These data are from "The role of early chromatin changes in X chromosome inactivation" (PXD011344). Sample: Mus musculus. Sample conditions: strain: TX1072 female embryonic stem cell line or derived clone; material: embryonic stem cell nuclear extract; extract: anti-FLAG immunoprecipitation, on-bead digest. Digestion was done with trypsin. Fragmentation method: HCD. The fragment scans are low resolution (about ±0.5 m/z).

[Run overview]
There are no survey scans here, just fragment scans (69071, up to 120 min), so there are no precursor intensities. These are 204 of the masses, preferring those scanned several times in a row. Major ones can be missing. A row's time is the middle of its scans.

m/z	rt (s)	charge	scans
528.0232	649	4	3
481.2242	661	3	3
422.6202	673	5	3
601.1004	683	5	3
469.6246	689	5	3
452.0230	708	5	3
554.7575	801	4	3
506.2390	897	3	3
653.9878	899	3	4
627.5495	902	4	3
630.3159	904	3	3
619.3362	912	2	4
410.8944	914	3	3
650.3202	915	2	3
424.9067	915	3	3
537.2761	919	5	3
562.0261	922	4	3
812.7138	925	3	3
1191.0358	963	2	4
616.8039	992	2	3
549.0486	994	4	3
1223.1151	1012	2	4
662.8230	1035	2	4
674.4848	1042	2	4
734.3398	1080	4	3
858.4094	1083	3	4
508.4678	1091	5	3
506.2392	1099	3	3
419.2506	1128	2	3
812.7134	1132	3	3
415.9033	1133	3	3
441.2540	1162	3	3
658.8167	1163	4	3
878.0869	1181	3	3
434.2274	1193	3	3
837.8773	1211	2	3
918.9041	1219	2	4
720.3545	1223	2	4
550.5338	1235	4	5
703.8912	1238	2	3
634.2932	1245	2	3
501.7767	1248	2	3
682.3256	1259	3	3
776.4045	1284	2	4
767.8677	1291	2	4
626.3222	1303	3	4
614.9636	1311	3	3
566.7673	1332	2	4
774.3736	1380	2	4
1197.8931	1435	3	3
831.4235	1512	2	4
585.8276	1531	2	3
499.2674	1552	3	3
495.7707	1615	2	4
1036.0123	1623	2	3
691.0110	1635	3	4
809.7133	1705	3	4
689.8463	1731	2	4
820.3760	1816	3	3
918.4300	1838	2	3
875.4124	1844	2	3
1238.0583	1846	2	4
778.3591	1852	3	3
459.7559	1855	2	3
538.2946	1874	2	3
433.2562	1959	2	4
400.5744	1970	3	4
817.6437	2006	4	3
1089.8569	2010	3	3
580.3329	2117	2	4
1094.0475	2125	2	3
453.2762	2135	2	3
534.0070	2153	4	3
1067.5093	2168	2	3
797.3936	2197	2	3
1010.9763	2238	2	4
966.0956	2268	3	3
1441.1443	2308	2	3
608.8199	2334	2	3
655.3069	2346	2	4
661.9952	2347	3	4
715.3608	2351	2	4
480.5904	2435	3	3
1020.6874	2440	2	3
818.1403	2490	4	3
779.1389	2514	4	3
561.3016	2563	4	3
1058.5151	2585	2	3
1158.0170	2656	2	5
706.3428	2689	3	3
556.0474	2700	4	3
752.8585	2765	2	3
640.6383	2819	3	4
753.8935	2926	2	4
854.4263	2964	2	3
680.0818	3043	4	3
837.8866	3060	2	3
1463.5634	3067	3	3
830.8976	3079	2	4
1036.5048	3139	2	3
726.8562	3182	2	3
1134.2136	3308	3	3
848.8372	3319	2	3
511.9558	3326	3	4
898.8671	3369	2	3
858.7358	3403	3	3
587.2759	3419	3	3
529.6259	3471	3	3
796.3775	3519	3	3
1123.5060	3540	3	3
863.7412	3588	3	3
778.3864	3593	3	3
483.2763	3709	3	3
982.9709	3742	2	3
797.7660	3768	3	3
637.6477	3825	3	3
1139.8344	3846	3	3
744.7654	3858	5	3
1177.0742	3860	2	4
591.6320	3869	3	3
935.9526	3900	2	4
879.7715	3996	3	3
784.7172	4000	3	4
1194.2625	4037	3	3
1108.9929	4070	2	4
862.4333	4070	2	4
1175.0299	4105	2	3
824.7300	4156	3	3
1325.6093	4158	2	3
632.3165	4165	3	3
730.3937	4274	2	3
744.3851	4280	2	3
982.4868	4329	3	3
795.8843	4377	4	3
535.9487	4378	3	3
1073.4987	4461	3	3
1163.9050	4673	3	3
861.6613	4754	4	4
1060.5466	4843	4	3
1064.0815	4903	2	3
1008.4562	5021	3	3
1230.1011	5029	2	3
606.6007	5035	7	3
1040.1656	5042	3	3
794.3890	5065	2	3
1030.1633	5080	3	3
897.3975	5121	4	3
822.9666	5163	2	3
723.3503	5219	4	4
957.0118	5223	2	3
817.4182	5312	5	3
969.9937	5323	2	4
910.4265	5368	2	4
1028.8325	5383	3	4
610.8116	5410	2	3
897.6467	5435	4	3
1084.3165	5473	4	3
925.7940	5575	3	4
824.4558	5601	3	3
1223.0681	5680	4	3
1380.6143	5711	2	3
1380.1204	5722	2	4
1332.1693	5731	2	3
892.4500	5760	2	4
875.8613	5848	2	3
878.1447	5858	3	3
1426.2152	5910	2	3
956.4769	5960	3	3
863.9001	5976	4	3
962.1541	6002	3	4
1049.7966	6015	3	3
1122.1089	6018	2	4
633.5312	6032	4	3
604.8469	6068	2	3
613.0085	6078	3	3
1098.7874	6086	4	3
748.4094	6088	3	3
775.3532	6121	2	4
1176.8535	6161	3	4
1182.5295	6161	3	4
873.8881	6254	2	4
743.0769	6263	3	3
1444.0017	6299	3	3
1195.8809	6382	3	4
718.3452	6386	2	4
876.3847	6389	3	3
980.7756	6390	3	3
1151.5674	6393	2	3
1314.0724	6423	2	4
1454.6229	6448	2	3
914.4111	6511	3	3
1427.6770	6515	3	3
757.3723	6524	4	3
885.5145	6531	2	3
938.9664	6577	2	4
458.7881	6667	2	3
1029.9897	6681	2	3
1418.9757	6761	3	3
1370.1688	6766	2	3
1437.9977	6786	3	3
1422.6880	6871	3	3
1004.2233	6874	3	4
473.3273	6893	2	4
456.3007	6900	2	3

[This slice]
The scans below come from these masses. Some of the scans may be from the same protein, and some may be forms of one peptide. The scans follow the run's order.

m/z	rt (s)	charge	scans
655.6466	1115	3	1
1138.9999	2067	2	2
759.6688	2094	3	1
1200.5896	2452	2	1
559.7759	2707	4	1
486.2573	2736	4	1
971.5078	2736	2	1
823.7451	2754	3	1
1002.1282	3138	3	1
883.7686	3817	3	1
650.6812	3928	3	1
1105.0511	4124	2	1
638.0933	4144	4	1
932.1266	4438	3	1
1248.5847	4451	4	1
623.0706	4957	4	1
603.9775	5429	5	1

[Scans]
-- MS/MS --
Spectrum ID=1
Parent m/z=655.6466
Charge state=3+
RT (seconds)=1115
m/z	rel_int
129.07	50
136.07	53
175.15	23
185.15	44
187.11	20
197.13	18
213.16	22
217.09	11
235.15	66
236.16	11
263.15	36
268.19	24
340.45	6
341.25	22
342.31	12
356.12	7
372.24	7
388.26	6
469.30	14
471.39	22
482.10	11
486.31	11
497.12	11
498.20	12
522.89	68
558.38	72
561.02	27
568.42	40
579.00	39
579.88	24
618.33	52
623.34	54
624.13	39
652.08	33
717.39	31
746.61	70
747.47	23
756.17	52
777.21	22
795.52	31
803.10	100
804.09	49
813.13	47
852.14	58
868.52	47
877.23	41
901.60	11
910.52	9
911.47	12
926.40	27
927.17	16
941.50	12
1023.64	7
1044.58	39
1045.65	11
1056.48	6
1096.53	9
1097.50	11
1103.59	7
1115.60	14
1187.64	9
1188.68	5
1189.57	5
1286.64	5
Putative peptide: no peptide assigned

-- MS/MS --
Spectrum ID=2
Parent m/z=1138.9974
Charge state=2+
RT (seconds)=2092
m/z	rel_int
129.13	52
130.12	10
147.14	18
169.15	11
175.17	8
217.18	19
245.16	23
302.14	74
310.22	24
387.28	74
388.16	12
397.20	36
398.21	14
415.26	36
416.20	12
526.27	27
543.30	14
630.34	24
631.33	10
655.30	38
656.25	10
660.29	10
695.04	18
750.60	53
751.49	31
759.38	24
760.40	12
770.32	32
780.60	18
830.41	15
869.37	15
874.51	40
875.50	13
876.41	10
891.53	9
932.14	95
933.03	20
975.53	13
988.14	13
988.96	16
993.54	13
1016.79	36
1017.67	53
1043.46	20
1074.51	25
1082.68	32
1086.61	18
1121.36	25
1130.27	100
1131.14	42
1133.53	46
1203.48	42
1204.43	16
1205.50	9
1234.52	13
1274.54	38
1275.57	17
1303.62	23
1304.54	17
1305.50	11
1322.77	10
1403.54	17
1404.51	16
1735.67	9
Putative peptide: LMGIKSEDEAGCSSVDEESYK
Estimated probability: 99%
Fragment annotation: 147.14 y(1) +K, 310.22 y(2) +Y, 397.20 y(3) +S, 655.30 y(5) +EE, 770.32 y(6) +D, 869.37 y(7) +V, 1043.46 y(9) +SS, 1203.48 y(11) +GC, 1274.54 y(12) +A, 1403.54 y(13) +E, 932.14 y(17)^2, 1016.79 y(19)^2 +GI, 1082.68 y(20)^2 +M, 245.16 b(2) +LM, 302.14 b(3) +G, 415.26 b(4) +I, 543.30 b(5) +K, 630.34 b(6) +S, 759.38 b(7) +E, 874.51 b(8) +D, 1074.51 b(10) +EA, 1234.52 b(12) +GC, 129.13 y(1)-18, 1303.62 b(13)-18, 217.18 a(2), 387.28 a(4), 526.27 y(4) or b(5)-17, 975.53 a(9) or b(19)-18^2, 1130.27 precursor-18^2, 416.20 b(4) isotope, 631.33 b(6) isotope, 656.25 y(5) isotope, 760.40 b(7) isotope, 875.50 b(8) isotope, 1204.43 y(11) isotope, 1275.57 y(12) isotope, 1404.51 y(13) isotope

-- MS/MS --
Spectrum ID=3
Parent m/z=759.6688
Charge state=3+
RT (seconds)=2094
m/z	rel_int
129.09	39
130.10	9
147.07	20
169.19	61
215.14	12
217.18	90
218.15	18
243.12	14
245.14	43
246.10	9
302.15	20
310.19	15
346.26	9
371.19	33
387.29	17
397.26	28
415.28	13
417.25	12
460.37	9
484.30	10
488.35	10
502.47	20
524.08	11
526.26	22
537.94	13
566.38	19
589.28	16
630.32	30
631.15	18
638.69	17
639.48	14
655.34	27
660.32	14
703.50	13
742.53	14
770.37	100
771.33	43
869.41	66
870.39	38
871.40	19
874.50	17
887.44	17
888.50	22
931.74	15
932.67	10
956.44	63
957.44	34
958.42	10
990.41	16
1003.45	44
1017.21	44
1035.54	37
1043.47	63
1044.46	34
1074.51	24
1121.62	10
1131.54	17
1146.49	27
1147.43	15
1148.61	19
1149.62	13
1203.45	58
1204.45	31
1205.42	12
The same neutral mass as scan 2, in a different charge state and at about the same time. Shared peaks include that scan's y(2), y(3), y(5), y(6), y(7), y(9), y(11) and y(19)^2.
Putative peptide: LMGIKSEDEAGCSSVDEESYK
Estimated probability: 99%
Fragment annotation: 147.07 y(1) +K, 310.19 y(2) +Y, 397.26 y(3) +S, 526.26 y(4) +E, 655.34 y(5) +E, 770.37 y(6) +D, 869.41 y(7) +V, 956.44 y(8) +S, 1043.47 y(9) +S, 1146.49 y(10) +C, 1203.45 y(11) +G, 1017.21 y(19)^2, 245.14 b(2) +LM, 302.15 b(3) +G, 415.28 b(4) +I, 630.32 b(6) +KS, 874.50 b(8) +ED, 1003.45 b(9) +E, 502.47 b(9)^2, 1074.51 b(10) +A, 537.94 b(10)^2, 1131.54 b(11) +G, 566.38 b(11)^2, 129.09 y(1)-18, 217.18 a(2), 387.29 a(4), 771.33 y(6) isotope, 870.39 y(7) isotope, 957.44 y(8) isotope, 1044.46 y(9) isotope, 1147.43 y(10) isotope, 1204.45 y(11) isotope

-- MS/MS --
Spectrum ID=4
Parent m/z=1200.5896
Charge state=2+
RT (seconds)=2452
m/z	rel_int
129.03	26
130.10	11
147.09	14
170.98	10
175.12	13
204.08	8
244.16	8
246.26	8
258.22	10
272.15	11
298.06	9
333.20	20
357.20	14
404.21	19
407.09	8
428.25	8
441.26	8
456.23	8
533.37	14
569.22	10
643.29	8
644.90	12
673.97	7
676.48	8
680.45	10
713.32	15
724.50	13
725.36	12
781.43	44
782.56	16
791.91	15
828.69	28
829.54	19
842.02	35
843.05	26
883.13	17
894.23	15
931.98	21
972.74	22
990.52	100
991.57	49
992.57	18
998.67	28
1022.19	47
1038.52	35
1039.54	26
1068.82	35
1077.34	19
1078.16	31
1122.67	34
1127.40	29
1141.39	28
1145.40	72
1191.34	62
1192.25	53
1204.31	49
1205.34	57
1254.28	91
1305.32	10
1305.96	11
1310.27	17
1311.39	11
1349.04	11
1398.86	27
Putative peptide: VAADVKEYERENVDTFEASVK at M+1
Estimated probability: 98%
Fragment annotation: 147.09 y(1) +K, 246.26 y(2) +V, 333.20 y(3) +S, 404.21 y(4) +A, 533.37 y(5) +E, 680.45 y(6) +F, 781.43 y(7) +T, 972.74 y(16)^2, 1022.19 y(17)^2 +V, 170.98 b(2) +VA, 357.20 b(4) +AD, 456.23 b(5) +V, 713.32 b(7) +KE, 998.67 b(17)^2, 129.03 y(1)-18, 428.25 a(5), 1191.34 precursor-18^2, 782.56 y(7) isotope

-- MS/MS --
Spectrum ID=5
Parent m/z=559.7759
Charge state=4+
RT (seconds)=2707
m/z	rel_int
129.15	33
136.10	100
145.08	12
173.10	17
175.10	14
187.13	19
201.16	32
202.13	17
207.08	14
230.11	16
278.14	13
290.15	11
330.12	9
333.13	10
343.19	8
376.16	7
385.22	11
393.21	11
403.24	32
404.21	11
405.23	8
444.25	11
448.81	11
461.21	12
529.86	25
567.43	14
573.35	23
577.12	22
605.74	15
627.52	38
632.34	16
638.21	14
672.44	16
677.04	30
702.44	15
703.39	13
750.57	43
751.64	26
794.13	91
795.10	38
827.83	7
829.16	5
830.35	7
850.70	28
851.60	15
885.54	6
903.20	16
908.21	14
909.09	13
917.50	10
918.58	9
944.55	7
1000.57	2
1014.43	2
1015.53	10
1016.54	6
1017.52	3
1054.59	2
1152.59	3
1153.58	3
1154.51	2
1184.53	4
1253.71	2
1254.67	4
Putative peptide: GSYNDLSFVTHANKEGIPMR
Estimated probability: 99%
Fragment annotation: 175.10 y(1) +R, 403.24 y(3) +PM, 573.35 y(5) +GI, 702.44 y(6) +E, 830.35 y(7) +K, 944.55 y(8) +N, 1015.53 y(9) +A, 1152.59 y(10) +H, 577.12 y(10)^2, 1253.71 y(11) +T, 627.52 y(11)^2, 677.04 y(12)^2 +V, 750.57 y(13)^2 +F, 794.13 y(14)^2 +S, 529.86 y(14)^3, 850.70 y(15)^2 +L, 567.43 y(15)^3, 908.21 y(16)^2 +D, 605.74 y(16)^3, 145.08 b(2) +GS, 917.50 b(17)^2, 290.15 b(3)-18, 632.34 b(6)-18, 385.22 y(3)-18 or y(10)^3, 136.10 imm Y, 1016.54 y(9) isotope, 1153.58 y(10) isotope

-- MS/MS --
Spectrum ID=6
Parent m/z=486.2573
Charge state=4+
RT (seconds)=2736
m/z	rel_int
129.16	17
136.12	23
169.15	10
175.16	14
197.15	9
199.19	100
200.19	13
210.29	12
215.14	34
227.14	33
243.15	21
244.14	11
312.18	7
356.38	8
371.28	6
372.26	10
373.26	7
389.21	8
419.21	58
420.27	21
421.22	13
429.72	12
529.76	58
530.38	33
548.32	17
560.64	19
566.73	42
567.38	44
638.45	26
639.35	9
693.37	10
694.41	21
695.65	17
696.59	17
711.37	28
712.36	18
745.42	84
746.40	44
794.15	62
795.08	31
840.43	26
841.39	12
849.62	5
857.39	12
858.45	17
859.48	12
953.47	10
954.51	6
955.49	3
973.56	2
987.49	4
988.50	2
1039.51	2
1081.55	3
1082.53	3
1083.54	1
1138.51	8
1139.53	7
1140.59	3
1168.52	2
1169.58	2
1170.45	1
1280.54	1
Putative peptide: LLEPVDHGKIEYEPFR
Estimated probability: 99%
Fragment annotation: 175.16 y(1) +R, 419.21 y(3) +PF, 210.29 y(3)^2, 548.32 y(4) +E, 711.37 y(5) +Y, 840.43 y(6) +E, 953.47 y(7) +I, 1081.55 y(8) +K, 1138.51 y(9) +G, 638.45 y(10)^2 +H, 745.42 y(12)^2 +VD, 794.15 y(13)^2 +P, 529.76 y(13)^3, 858.45 y(14)^2 +E, 227.14 b(2) +LL, 693.37 y(5)-18, 694.41 y(5)-17, 849.62 y(14)-18^2, 199.19 a(2), 136.12 imm Y, 420.27 y(3) isotope, 841.39 y(6) isotope, 954.51 y(7) isotope

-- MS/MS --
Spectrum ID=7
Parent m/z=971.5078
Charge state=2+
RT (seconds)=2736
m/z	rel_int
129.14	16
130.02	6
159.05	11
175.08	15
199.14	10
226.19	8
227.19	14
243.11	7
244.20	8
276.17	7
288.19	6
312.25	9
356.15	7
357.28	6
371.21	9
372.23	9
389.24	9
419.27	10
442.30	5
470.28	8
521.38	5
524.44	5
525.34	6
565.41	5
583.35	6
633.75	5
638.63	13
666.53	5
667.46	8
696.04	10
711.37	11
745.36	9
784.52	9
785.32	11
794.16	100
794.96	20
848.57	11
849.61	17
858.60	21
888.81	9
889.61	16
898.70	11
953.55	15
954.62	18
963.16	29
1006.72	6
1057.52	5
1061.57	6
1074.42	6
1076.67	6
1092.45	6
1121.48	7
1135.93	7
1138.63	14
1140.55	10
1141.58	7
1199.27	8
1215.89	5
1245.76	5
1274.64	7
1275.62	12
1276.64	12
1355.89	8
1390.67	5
Same neutral mass as scan 6, at another charge and at about the same time. Recurring here: scan 6's y(3), y(5), y(7), y(9), y(10)^2, y(12)^2, y(13)^2 and y(14)^2.
Putative peptide: LLEPVDHGKIEYEPFR
Estimated probability: 99%
Fragment annotation: 175.08 y(1) +R, 419.27 y(3) +PF, 711.37 y(5) +YE, 953.55 y(7) +IE, 1138.63 y(9) +GK, 1275.62 y(10) +H, 638.63 y(10)^2, 1390.67 y(11) +D, 696.04 y(11)^2, 745.36 y(12)^2 +V, 794.16 y(13)^2 +P, 858.60 y(14)^2 +E, 227.19 b(2) +LL, 356.15 b(3) +E, 667.46 b(6) +PVD, 849.61 y(14)-18^2, 199.14 a(2), 524.44 a(5)

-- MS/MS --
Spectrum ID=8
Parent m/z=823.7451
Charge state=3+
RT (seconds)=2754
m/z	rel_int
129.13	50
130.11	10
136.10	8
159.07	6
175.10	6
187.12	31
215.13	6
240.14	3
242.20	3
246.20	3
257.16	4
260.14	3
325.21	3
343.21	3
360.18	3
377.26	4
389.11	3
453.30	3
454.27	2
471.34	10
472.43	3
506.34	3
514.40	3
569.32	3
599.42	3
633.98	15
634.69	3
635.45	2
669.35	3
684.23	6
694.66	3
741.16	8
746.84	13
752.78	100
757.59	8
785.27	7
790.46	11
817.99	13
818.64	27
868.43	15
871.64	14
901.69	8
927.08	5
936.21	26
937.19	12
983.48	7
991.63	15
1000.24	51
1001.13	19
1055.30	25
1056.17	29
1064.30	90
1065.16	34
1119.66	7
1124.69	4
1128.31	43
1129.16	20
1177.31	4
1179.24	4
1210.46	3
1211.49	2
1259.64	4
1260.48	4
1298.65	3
Putative peptide: TLKQQEEVFRNLDAQYEMAR
Estimated probability: 99%
Fragment annotation: 175.10 y(1) +R, 246.20 y(2) +A, 377.26 y(3) +M, 506.34 y(4) +E, 669.35 y(5) +Y, 868.43 y(7) +AQ, 983.48 y(8) +D, 1210.46 y(10) +NL, 757.59 y(12)^2 +FR, 871.64 y(14)^2 +EV, 936.21 y(15)^2 +E, 1000.24 y(16)^2 +Q, 1064.30 y(17)^2 +Q, 1128.31 y(18)^2 +K, 752.78 y(18)^3, 790.46 y(19)^3 +L, 215.13 b(2) +TL, 343.21 b(3) +K, 471.34 b(4) +Q, 599.42 b(5) +Q, 1259.64 b(10), 360.18 y(3)-17, 325.21 b(3)-18, 453.30 b(4)-18, 187.12 a(2), 1055.30 y(17)-18^2 or y(17)-17^2, 817.99 precursor-18^3, 136.10 imm Y, 472.43 b(4) isotope, 1211.49 y(10) isotope, 1260.48 b(10) isotope

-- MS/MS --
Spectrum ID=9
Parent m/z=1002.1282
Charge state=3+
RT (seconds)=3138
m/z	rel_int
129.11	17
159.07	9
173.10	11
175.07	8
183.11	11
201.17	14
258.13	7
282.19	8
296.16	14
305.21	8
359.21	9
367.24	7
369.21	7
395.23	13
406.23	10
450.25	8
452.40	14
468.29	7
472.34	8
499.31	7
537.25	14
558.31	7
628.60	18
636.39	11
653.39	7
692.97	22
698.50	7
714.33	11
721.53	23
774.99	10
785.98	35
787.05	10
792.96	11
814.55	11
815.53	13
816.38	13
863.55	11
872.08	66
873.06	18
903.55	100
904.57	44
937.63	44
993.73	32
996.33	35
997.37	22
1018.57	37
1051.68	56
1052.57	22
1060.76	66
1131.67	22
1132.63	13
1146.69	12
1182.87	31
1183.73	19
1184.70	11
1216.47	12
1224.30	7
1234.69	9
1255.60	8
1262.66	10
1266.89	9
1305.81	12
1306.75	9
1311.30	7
Putative peptide: GTHVYRGPEEEEGEGDMLDPGLVMTGTK
Estimated probability: 99%
Fragment annotation: 305.21 y(3) +GTK, 406.23 y(4) +T, 537.25 y(5) +M, 636.39 y(6) +V, 903.55 y(9) +PGL, 452.40 y(9)^2, 1018.57 y(10) +D, 1131.67 y(11) +L, 1262.66 y(12) +M, 1224.30 y(23)^2, 1305.81 y(24)^2 +Y, 159.07 b(2) +GT, 296.16 b(3) +H, 395.23 b(4) +V, 558.31 b(5) +Y, 714.33 b(6) +R, 499.31 b(9)^2 +GPE, 1255.60 b(11) +EE, 628.60 b(11)^2, 692.97 b(12)^2 +E, 721.53 b(13)^2 +G, 785.98 b(14)^2 +E, 814.55 b(15)^2 +G, 872.08 b(16)^2 +D, 937.63 b(17)^2 +M, 993.73 b(18)^2 +L, 1051.68 b(19)^2 +D, 1234.69 b(23)^2, 129.11 y(1)-18, 367.24 a(4), 996.33 precursor-18^3, 904.57 y(9) isotope, 1132.63 y(11) isotope

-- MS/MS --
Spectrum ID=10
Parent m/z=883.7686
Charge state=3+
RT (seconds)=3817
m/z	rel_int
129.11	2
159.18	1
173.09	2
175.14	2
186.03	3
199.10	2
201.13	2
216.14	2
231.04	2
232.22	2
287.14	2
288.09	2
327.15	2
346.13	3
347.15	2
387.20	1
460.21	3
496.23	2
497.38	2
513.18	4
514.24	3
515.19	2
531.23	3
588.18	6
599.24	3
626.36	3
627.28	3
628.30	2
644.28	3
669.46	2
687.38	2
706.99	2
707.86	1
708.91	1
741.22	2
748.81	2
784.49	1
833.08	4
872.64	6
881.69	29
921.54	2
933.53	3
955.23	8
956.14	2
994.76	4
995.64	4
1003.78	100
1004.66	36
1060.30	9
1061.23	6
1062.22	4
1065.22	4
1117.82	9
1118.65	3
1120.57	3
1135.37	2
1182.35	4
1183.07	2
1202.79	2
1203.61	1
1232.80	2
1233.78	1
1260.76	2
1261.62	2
Putative peptide: ANTEDLPFPPASSSDSFRNQLVTR
Estimated probability: 99%
Fragment annotation: 1120.57 y(9), 748.81 y(13)^2, 833.08 y(15)^2 +PA, 881.69 y(16)^2 +P, 588.18 y(16)^3, 955.23 y(17)^2 +F, 1003.78 y(18)^2 +P, 1060.30 y(19)^2 +L, 1117.82 y(20)^2 +D, 1182.35 y(21)^2 +E, 1232.80 y(22)^2 +T, 186.03 b(2) +AN, 287.14 b(3) +T, 531.23 b(5) +ED, 644.28 b(6) +L, 513.18 b(5)-18, 626.36 b(6)-18

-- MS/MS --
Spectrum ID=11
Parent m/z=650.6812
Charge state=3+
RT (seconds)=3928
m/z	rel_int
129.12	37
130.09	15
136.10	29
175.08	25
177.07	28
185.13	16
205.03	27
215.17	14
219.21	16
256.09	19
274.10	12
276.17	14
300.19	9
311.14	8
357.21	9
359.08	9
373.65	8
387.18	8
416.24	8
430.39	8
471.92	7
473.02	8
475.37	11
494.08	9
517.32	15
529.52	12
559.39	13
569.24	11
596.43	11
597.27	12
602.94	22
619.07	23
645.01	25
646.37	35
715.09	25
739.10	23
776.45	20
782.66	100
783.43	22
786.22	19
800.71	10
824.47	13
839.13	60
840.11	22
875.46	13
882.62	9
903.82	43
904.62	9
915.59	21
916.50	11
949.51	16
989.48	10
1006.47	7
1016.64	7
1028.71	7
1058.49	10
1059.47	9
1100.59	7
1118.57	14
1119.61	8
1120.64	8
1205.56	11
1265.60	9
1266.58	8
Putative peptide: GSELSERIEGFVETLKR
Estimated probability: 99%
Fragment annotation: 175.08 y(1) +R, 416.24 y(3) +LK, 517.32 y(4) +T, 646.37 y(5) +E, 949.51 y(8) +GFV, 475.37 y(8)^2, 596.43 y(10)^2 +IE, 739.10 y(12)^2 +ER, 782.66 y(13)^2 +S, 839.13 y(14)^2 +L, 903.82 y(15)^2 +E, 274.10 b(3) +GSE, 387.18 b(4) +L, 1058.49 b(10), 1205.56 b(11) +F, 824.47 b(15)^2, 875.46 y(7)-17, 256.09 b(3)-18, 1059.47 b(10) isotope

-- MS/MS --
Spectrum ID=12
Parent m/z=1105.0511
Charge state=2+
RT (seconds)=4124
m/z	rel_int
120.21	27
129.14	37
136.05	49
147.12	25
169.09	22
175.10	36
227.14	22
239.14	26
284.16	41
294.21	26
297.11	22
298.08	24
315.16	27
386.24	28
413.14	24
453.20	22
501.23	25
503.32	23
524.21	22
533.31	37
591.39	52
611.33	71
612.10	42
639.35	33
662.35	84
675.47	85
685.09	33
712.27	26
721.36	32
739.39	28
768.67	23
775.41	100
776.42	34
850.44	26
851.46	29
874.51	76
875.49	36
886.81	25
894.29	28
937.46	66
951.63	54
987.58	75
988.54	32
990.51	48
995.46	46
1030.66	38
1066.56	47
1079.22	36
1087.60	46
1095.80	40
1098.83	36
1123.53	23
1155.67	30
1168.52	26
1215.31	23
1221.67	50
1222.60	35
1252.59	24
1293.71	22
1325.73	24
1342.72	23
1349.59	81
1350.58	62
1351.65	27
Putative peptide: SVVC(triox)SDVEQQVIVIEEEKK
Estimated probability: 85%
Fragment annotation: 147.12 y(1) +K, 533.31 y(4) +EEK, 662.35 y(5) +E, 775.41 y(6) +I, 874.51 y(7) +V, 987.58 y(8) +I, 1342.72 y(11) +QQV, 524.21 b(5), 639.35 b(6) +D, 995.46 b(9) +VEQ, 1123.53 b(10) +Q, 129.14 y(1)-18, 386.24 y(3)-18, 1325.73 y(11)-17, 169.09 b(2)-18, 1095.80 precursor-18^2, 776.42 y(6) isotope, 875.49 y(7) isotope, 988.54 y(8) isotope

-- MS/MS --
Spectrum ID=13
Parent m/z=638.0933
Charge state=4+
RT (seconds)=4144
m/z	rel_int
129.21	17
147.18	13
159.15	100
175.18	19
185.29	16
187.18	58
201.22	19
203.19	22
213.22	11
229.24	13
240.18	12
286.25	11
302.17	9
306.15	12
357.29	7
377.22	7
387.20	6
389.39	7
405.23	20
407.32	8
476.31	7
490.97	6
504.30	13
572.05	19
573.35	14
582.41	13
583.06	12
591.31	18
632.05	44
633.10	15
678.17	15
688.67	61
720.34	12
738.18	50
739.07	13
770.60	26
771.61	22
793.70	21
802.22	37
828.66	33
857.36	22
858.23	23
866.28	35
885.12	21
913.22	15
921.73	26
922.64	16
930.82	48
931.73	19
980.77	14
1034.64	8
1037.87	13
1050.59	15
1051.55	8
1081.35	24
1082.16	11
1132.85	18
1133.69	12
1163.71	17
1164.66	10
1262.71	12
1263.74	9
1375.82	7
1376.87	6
Putative peptide: SVVCSDVEQQVIVIEEEKKFLK
Estimated probability: 99%
Fragment annotation: 147.18 y(1) +K, 407.32 y(3) +FL, 1050.59 y(8), 1163.71 y(9) +I, 582.41 y(9)^2, 1262.71 y(10) +V, 632.05 y(10)^2, 1375.82 y(11) +I, 688.67 y(11)^2, 738.18 y(12)^2 +V, 802.22 y(13)^2 +Q, 866.28 y(14)^2 +Q, 930.82 y(15)^2 +E, 1037.87 y(17)^2 +DV, 1081.35 y(18)^2 +S, 1132.85 y(19)^2 +C, 187.18 b(2) +SV, 286.25 b(3) +V, 476.31 b(5) +CS, 591.31 b(6) +D, 129.21 y(1)-18, 573.35 b(6)-18, 159.15 a(2), 921.73 y(7) or y(15)-18^2, 1051.55 y(8) isotope, 1164.66 y(9) isotope, 1263.74 y(10) isotope, 1376.87 y(11) isotope

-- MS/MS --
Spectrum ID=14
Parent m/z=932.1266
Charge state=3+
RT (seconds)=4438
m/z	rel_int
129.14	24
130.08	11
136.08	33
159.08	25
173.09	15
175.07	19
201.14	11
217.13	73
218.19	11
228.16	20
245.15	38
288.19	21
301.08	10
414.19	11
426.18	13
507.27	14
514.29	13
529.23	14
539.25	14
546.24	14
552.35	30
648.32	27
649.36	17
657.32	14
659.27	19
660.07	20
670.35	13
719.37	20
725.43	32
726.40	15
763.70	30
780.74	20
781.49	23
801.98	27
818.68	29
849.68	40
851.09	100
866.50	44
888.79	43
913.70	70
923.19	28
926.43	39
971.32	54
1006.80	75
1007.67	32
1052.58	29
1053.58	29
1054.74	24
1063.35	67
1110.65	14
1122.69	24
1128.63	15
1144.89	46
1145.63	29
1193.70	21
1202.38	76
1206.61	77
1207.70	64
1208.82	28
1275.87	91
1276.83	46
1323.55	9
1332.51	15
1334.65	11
Putative peptide: MLFDYLADKHGFRQEYLDTLYR
Estimated probability: 99%
Fragment annotation: 175.07 y(1) +R, 552.35 y(4) +TLY, 849.68 y(13)^2, 913.70 y(14)^2 +K, 971.32 y(15)^2 +D, 1006.80 y(16)^2 +A, 1063.35 y(17)^2 +L, 1144.89 y(18)^2 +Y, 763.70 y(18)^3, 1202.38 y(19)^2 +D, 801.98 y(19)^3, 1275.87 y(20)^2 +F, 851.09 y(20)^3, 1332.51 y(21)^2 +L, 888.79 y(21)^3, 245.15 b(2) +ML, 507.27 b(4) +FD, 670.35 b(5) +Y, 217.13 a(2), 780.74 y(12)^2 or y(6), 136.08 imm Y

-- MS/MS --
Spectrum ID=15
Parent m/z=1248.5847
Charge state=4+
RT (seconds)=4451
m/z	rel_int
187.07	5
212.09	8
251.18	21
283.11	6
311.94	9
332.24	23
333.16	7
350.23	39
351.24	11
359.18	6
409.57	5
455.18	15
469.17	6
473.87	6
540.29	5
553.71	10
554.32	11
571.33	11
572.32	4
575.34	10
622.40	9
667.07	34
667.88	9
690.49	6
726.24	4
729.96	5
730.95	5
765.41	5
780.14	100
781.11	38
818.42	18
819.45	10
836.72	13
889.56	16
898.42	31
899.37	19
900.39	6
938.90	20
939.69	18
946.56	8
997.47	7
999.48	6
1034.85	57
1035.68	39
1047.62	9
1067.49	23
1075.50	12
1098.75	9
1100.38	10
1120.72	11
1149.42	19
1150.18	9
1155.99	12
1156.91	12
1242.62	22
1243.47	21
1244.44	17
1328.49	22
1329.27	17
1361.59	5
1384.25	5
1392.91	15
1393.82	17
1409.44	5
Putative peptide: unknown

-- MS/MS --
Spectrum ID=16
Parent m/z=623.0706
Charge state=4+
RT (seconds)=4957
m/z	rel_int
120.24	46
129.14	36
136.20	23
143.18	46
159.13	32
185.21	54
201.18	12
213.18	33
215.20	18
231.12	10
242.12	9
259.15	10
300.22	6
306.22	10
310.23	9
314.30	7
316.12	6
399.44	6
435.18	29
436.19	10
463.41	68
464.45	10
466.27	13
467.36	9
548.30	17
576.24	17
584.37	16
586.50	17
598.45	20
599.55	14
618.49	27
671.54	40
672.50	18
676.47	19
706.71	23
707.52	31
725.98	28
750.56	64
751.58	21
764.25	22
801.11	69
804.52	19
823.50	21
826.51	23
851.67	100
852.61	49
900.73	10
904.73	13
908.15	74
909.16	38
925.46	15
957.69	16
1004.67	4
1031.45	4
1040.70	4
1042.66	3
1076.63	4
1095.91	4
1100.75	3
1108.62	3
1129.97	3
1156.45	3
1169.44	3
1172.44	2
Putative peptide: (pyro)-QFGFIVLTTSAGIMDHEEARRK
Estimated probability: 99%
Fragment annotation: 925.46 y(7), 1040.70 y(8) +D, 586.50 y(9)^2 +M, 671.54 y(11)^2 +GI, 706.71 y(12)^2 +A, 750.56 y(13)^2 +S, 801.11 y(14)^2 +T, 908.15 y(16)^2 +LT, 957.69 y(17)^2 +V, 676.47 y(18)^3 +I, 259.15 b(2) +(pyro)-QF, 316.12 b(3) +G, 576.24 b(5) +FI, 1172.44 b(21)^2, 129.14 y(1)-18, 242.12 b(2)-17, 231.12 a(2), 435.18 a(4), 548.30 a(5), 463.41 y(7)^2 or b(4), 851.67 y(15)^2 or b(16)^2, 120.24 imm F

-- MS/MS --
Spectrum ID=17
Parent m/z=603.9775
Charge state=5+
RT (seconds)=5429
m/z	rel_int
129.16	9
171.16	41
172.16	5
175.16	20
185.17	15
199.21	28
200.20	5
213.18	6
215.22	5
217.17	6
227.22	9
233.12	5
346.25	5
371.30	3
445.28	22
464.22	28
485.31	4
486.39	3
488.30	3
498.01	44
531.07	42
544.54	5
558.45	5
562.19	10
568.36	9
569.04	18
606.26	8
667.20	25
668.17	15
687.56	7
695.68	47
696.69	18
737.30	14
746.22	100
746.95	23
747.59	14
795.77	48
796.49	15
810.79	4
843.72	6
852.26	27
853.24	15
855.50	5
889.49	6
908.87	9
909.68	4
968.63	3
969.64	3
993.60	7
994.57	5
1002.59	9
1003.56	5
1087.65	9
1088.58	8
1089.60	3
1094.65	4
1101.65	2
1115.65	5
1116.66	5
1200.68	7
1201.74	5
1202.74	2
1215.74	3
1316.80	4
Putative peptide: VVFLKQLDSGLLLVTGPLVINRVPLRR
Estimated probability: 99%
Fragment annotation: 175.16 y(1) +R, 796.49 y(6), 562.19 y(9)^2 +VIN, 667.20 y(11)^2 +PL, 695.68 y(12)^2 +G, 746.22 y(13)^2 +T, 498.01 y(13)^3, 795.77 y(14)^2 +V, 531.07 y(14)^3, 852.26 y(15)^2 +L, 568.36 y(15)^3, 908.87 y(16)^2 +L, 606.26 y(16)^3, 993.60 y(18)^2 +GL, 1094.65 y(20)^2 +DS, 199.21 b(2) +VV, 346.25 b(3) +F, 1087.65 b(10), 544.54 b(10)^2, 1200.68 b(11) +L, 1101.65 b(21)-18^2, 171.16 a(2), 1002.59 a(9), 737.30 y(13)-18^2 or y(13)-17^2, 1088.58 b(10) isotope, 1201.74 b(11) isotope

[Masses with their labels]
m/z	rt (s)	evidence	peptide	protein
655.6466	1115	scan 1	no label	-
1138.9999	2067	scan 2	LMGIKSEDEAGCSSVDEESYK	Rsrc2
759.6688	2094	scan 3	LMGIKSEDEAGCSSVDEESYK	Rsrc2
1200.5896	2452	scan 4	VAADVKEYERENVDTFEASVK at M+1	Prp4k
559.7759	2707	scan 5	GSYNDLSFVTHANKEGIPMR	Pisd
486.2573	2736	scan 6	LLEPVDHGKIEYEPFR	Ddx46
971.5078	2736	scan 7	LLEPVDHGKIEYEPFR	Ddx46
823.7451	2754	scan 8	TLKQQEEVFRNLDAQYEMAR	Rsrc2
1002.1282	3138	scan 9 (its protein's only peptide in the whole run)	GTHVYRGPEEEEGEGDMLDPGLVMTGTK	Adam19 (rests on one peptide)
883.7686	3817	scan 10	ANTEDLPFPPASSSDSFRNQLVTR	Pisd
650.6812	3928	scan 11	GSELSERIEGFVETLKR	Eif2b2
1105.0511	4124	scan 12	SVVC(triox)SDVEQQVIVIEEEKK	Ddx46
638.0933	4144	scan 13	SVVCSDVEQQVIVIEEEKKFLK	Ddx46
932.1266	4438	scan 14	MLFDYLADKHGFRQEYLDTLYR	Eif3e
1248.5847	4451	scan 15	no label	-
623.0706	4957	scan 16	(pyro)-QFGFIVLTTSAGIMDHEEARRK	Rps15a
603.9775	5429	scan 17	VVFLKQLDSGLLLVTGPLVINRVPLRR	Rpl6

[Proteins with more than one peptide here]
- Scans 2, 3 and 8: 2 peptides of Arginine/serine-rich coiled-coil protein 2 (Rsrc2, A2RTL5). These scans cover residues 313-353 of its 376 residues.
- Scans 5 and 10: 2 peptides of Phosphatidylserine decarboxylase proenzyme, mitochondrial (Pisd, Q8BSF4). These scans cover residues 220-243 and 344-363 of its 406 residues.
- Scans 6, 7, 12 and 13: 3 peptides of Probable ATP-dependent RNA helicase DDX46 (Ddx46, Q569Z5). These scans cover residues 317-332 and 587-608 of its 1032 residues.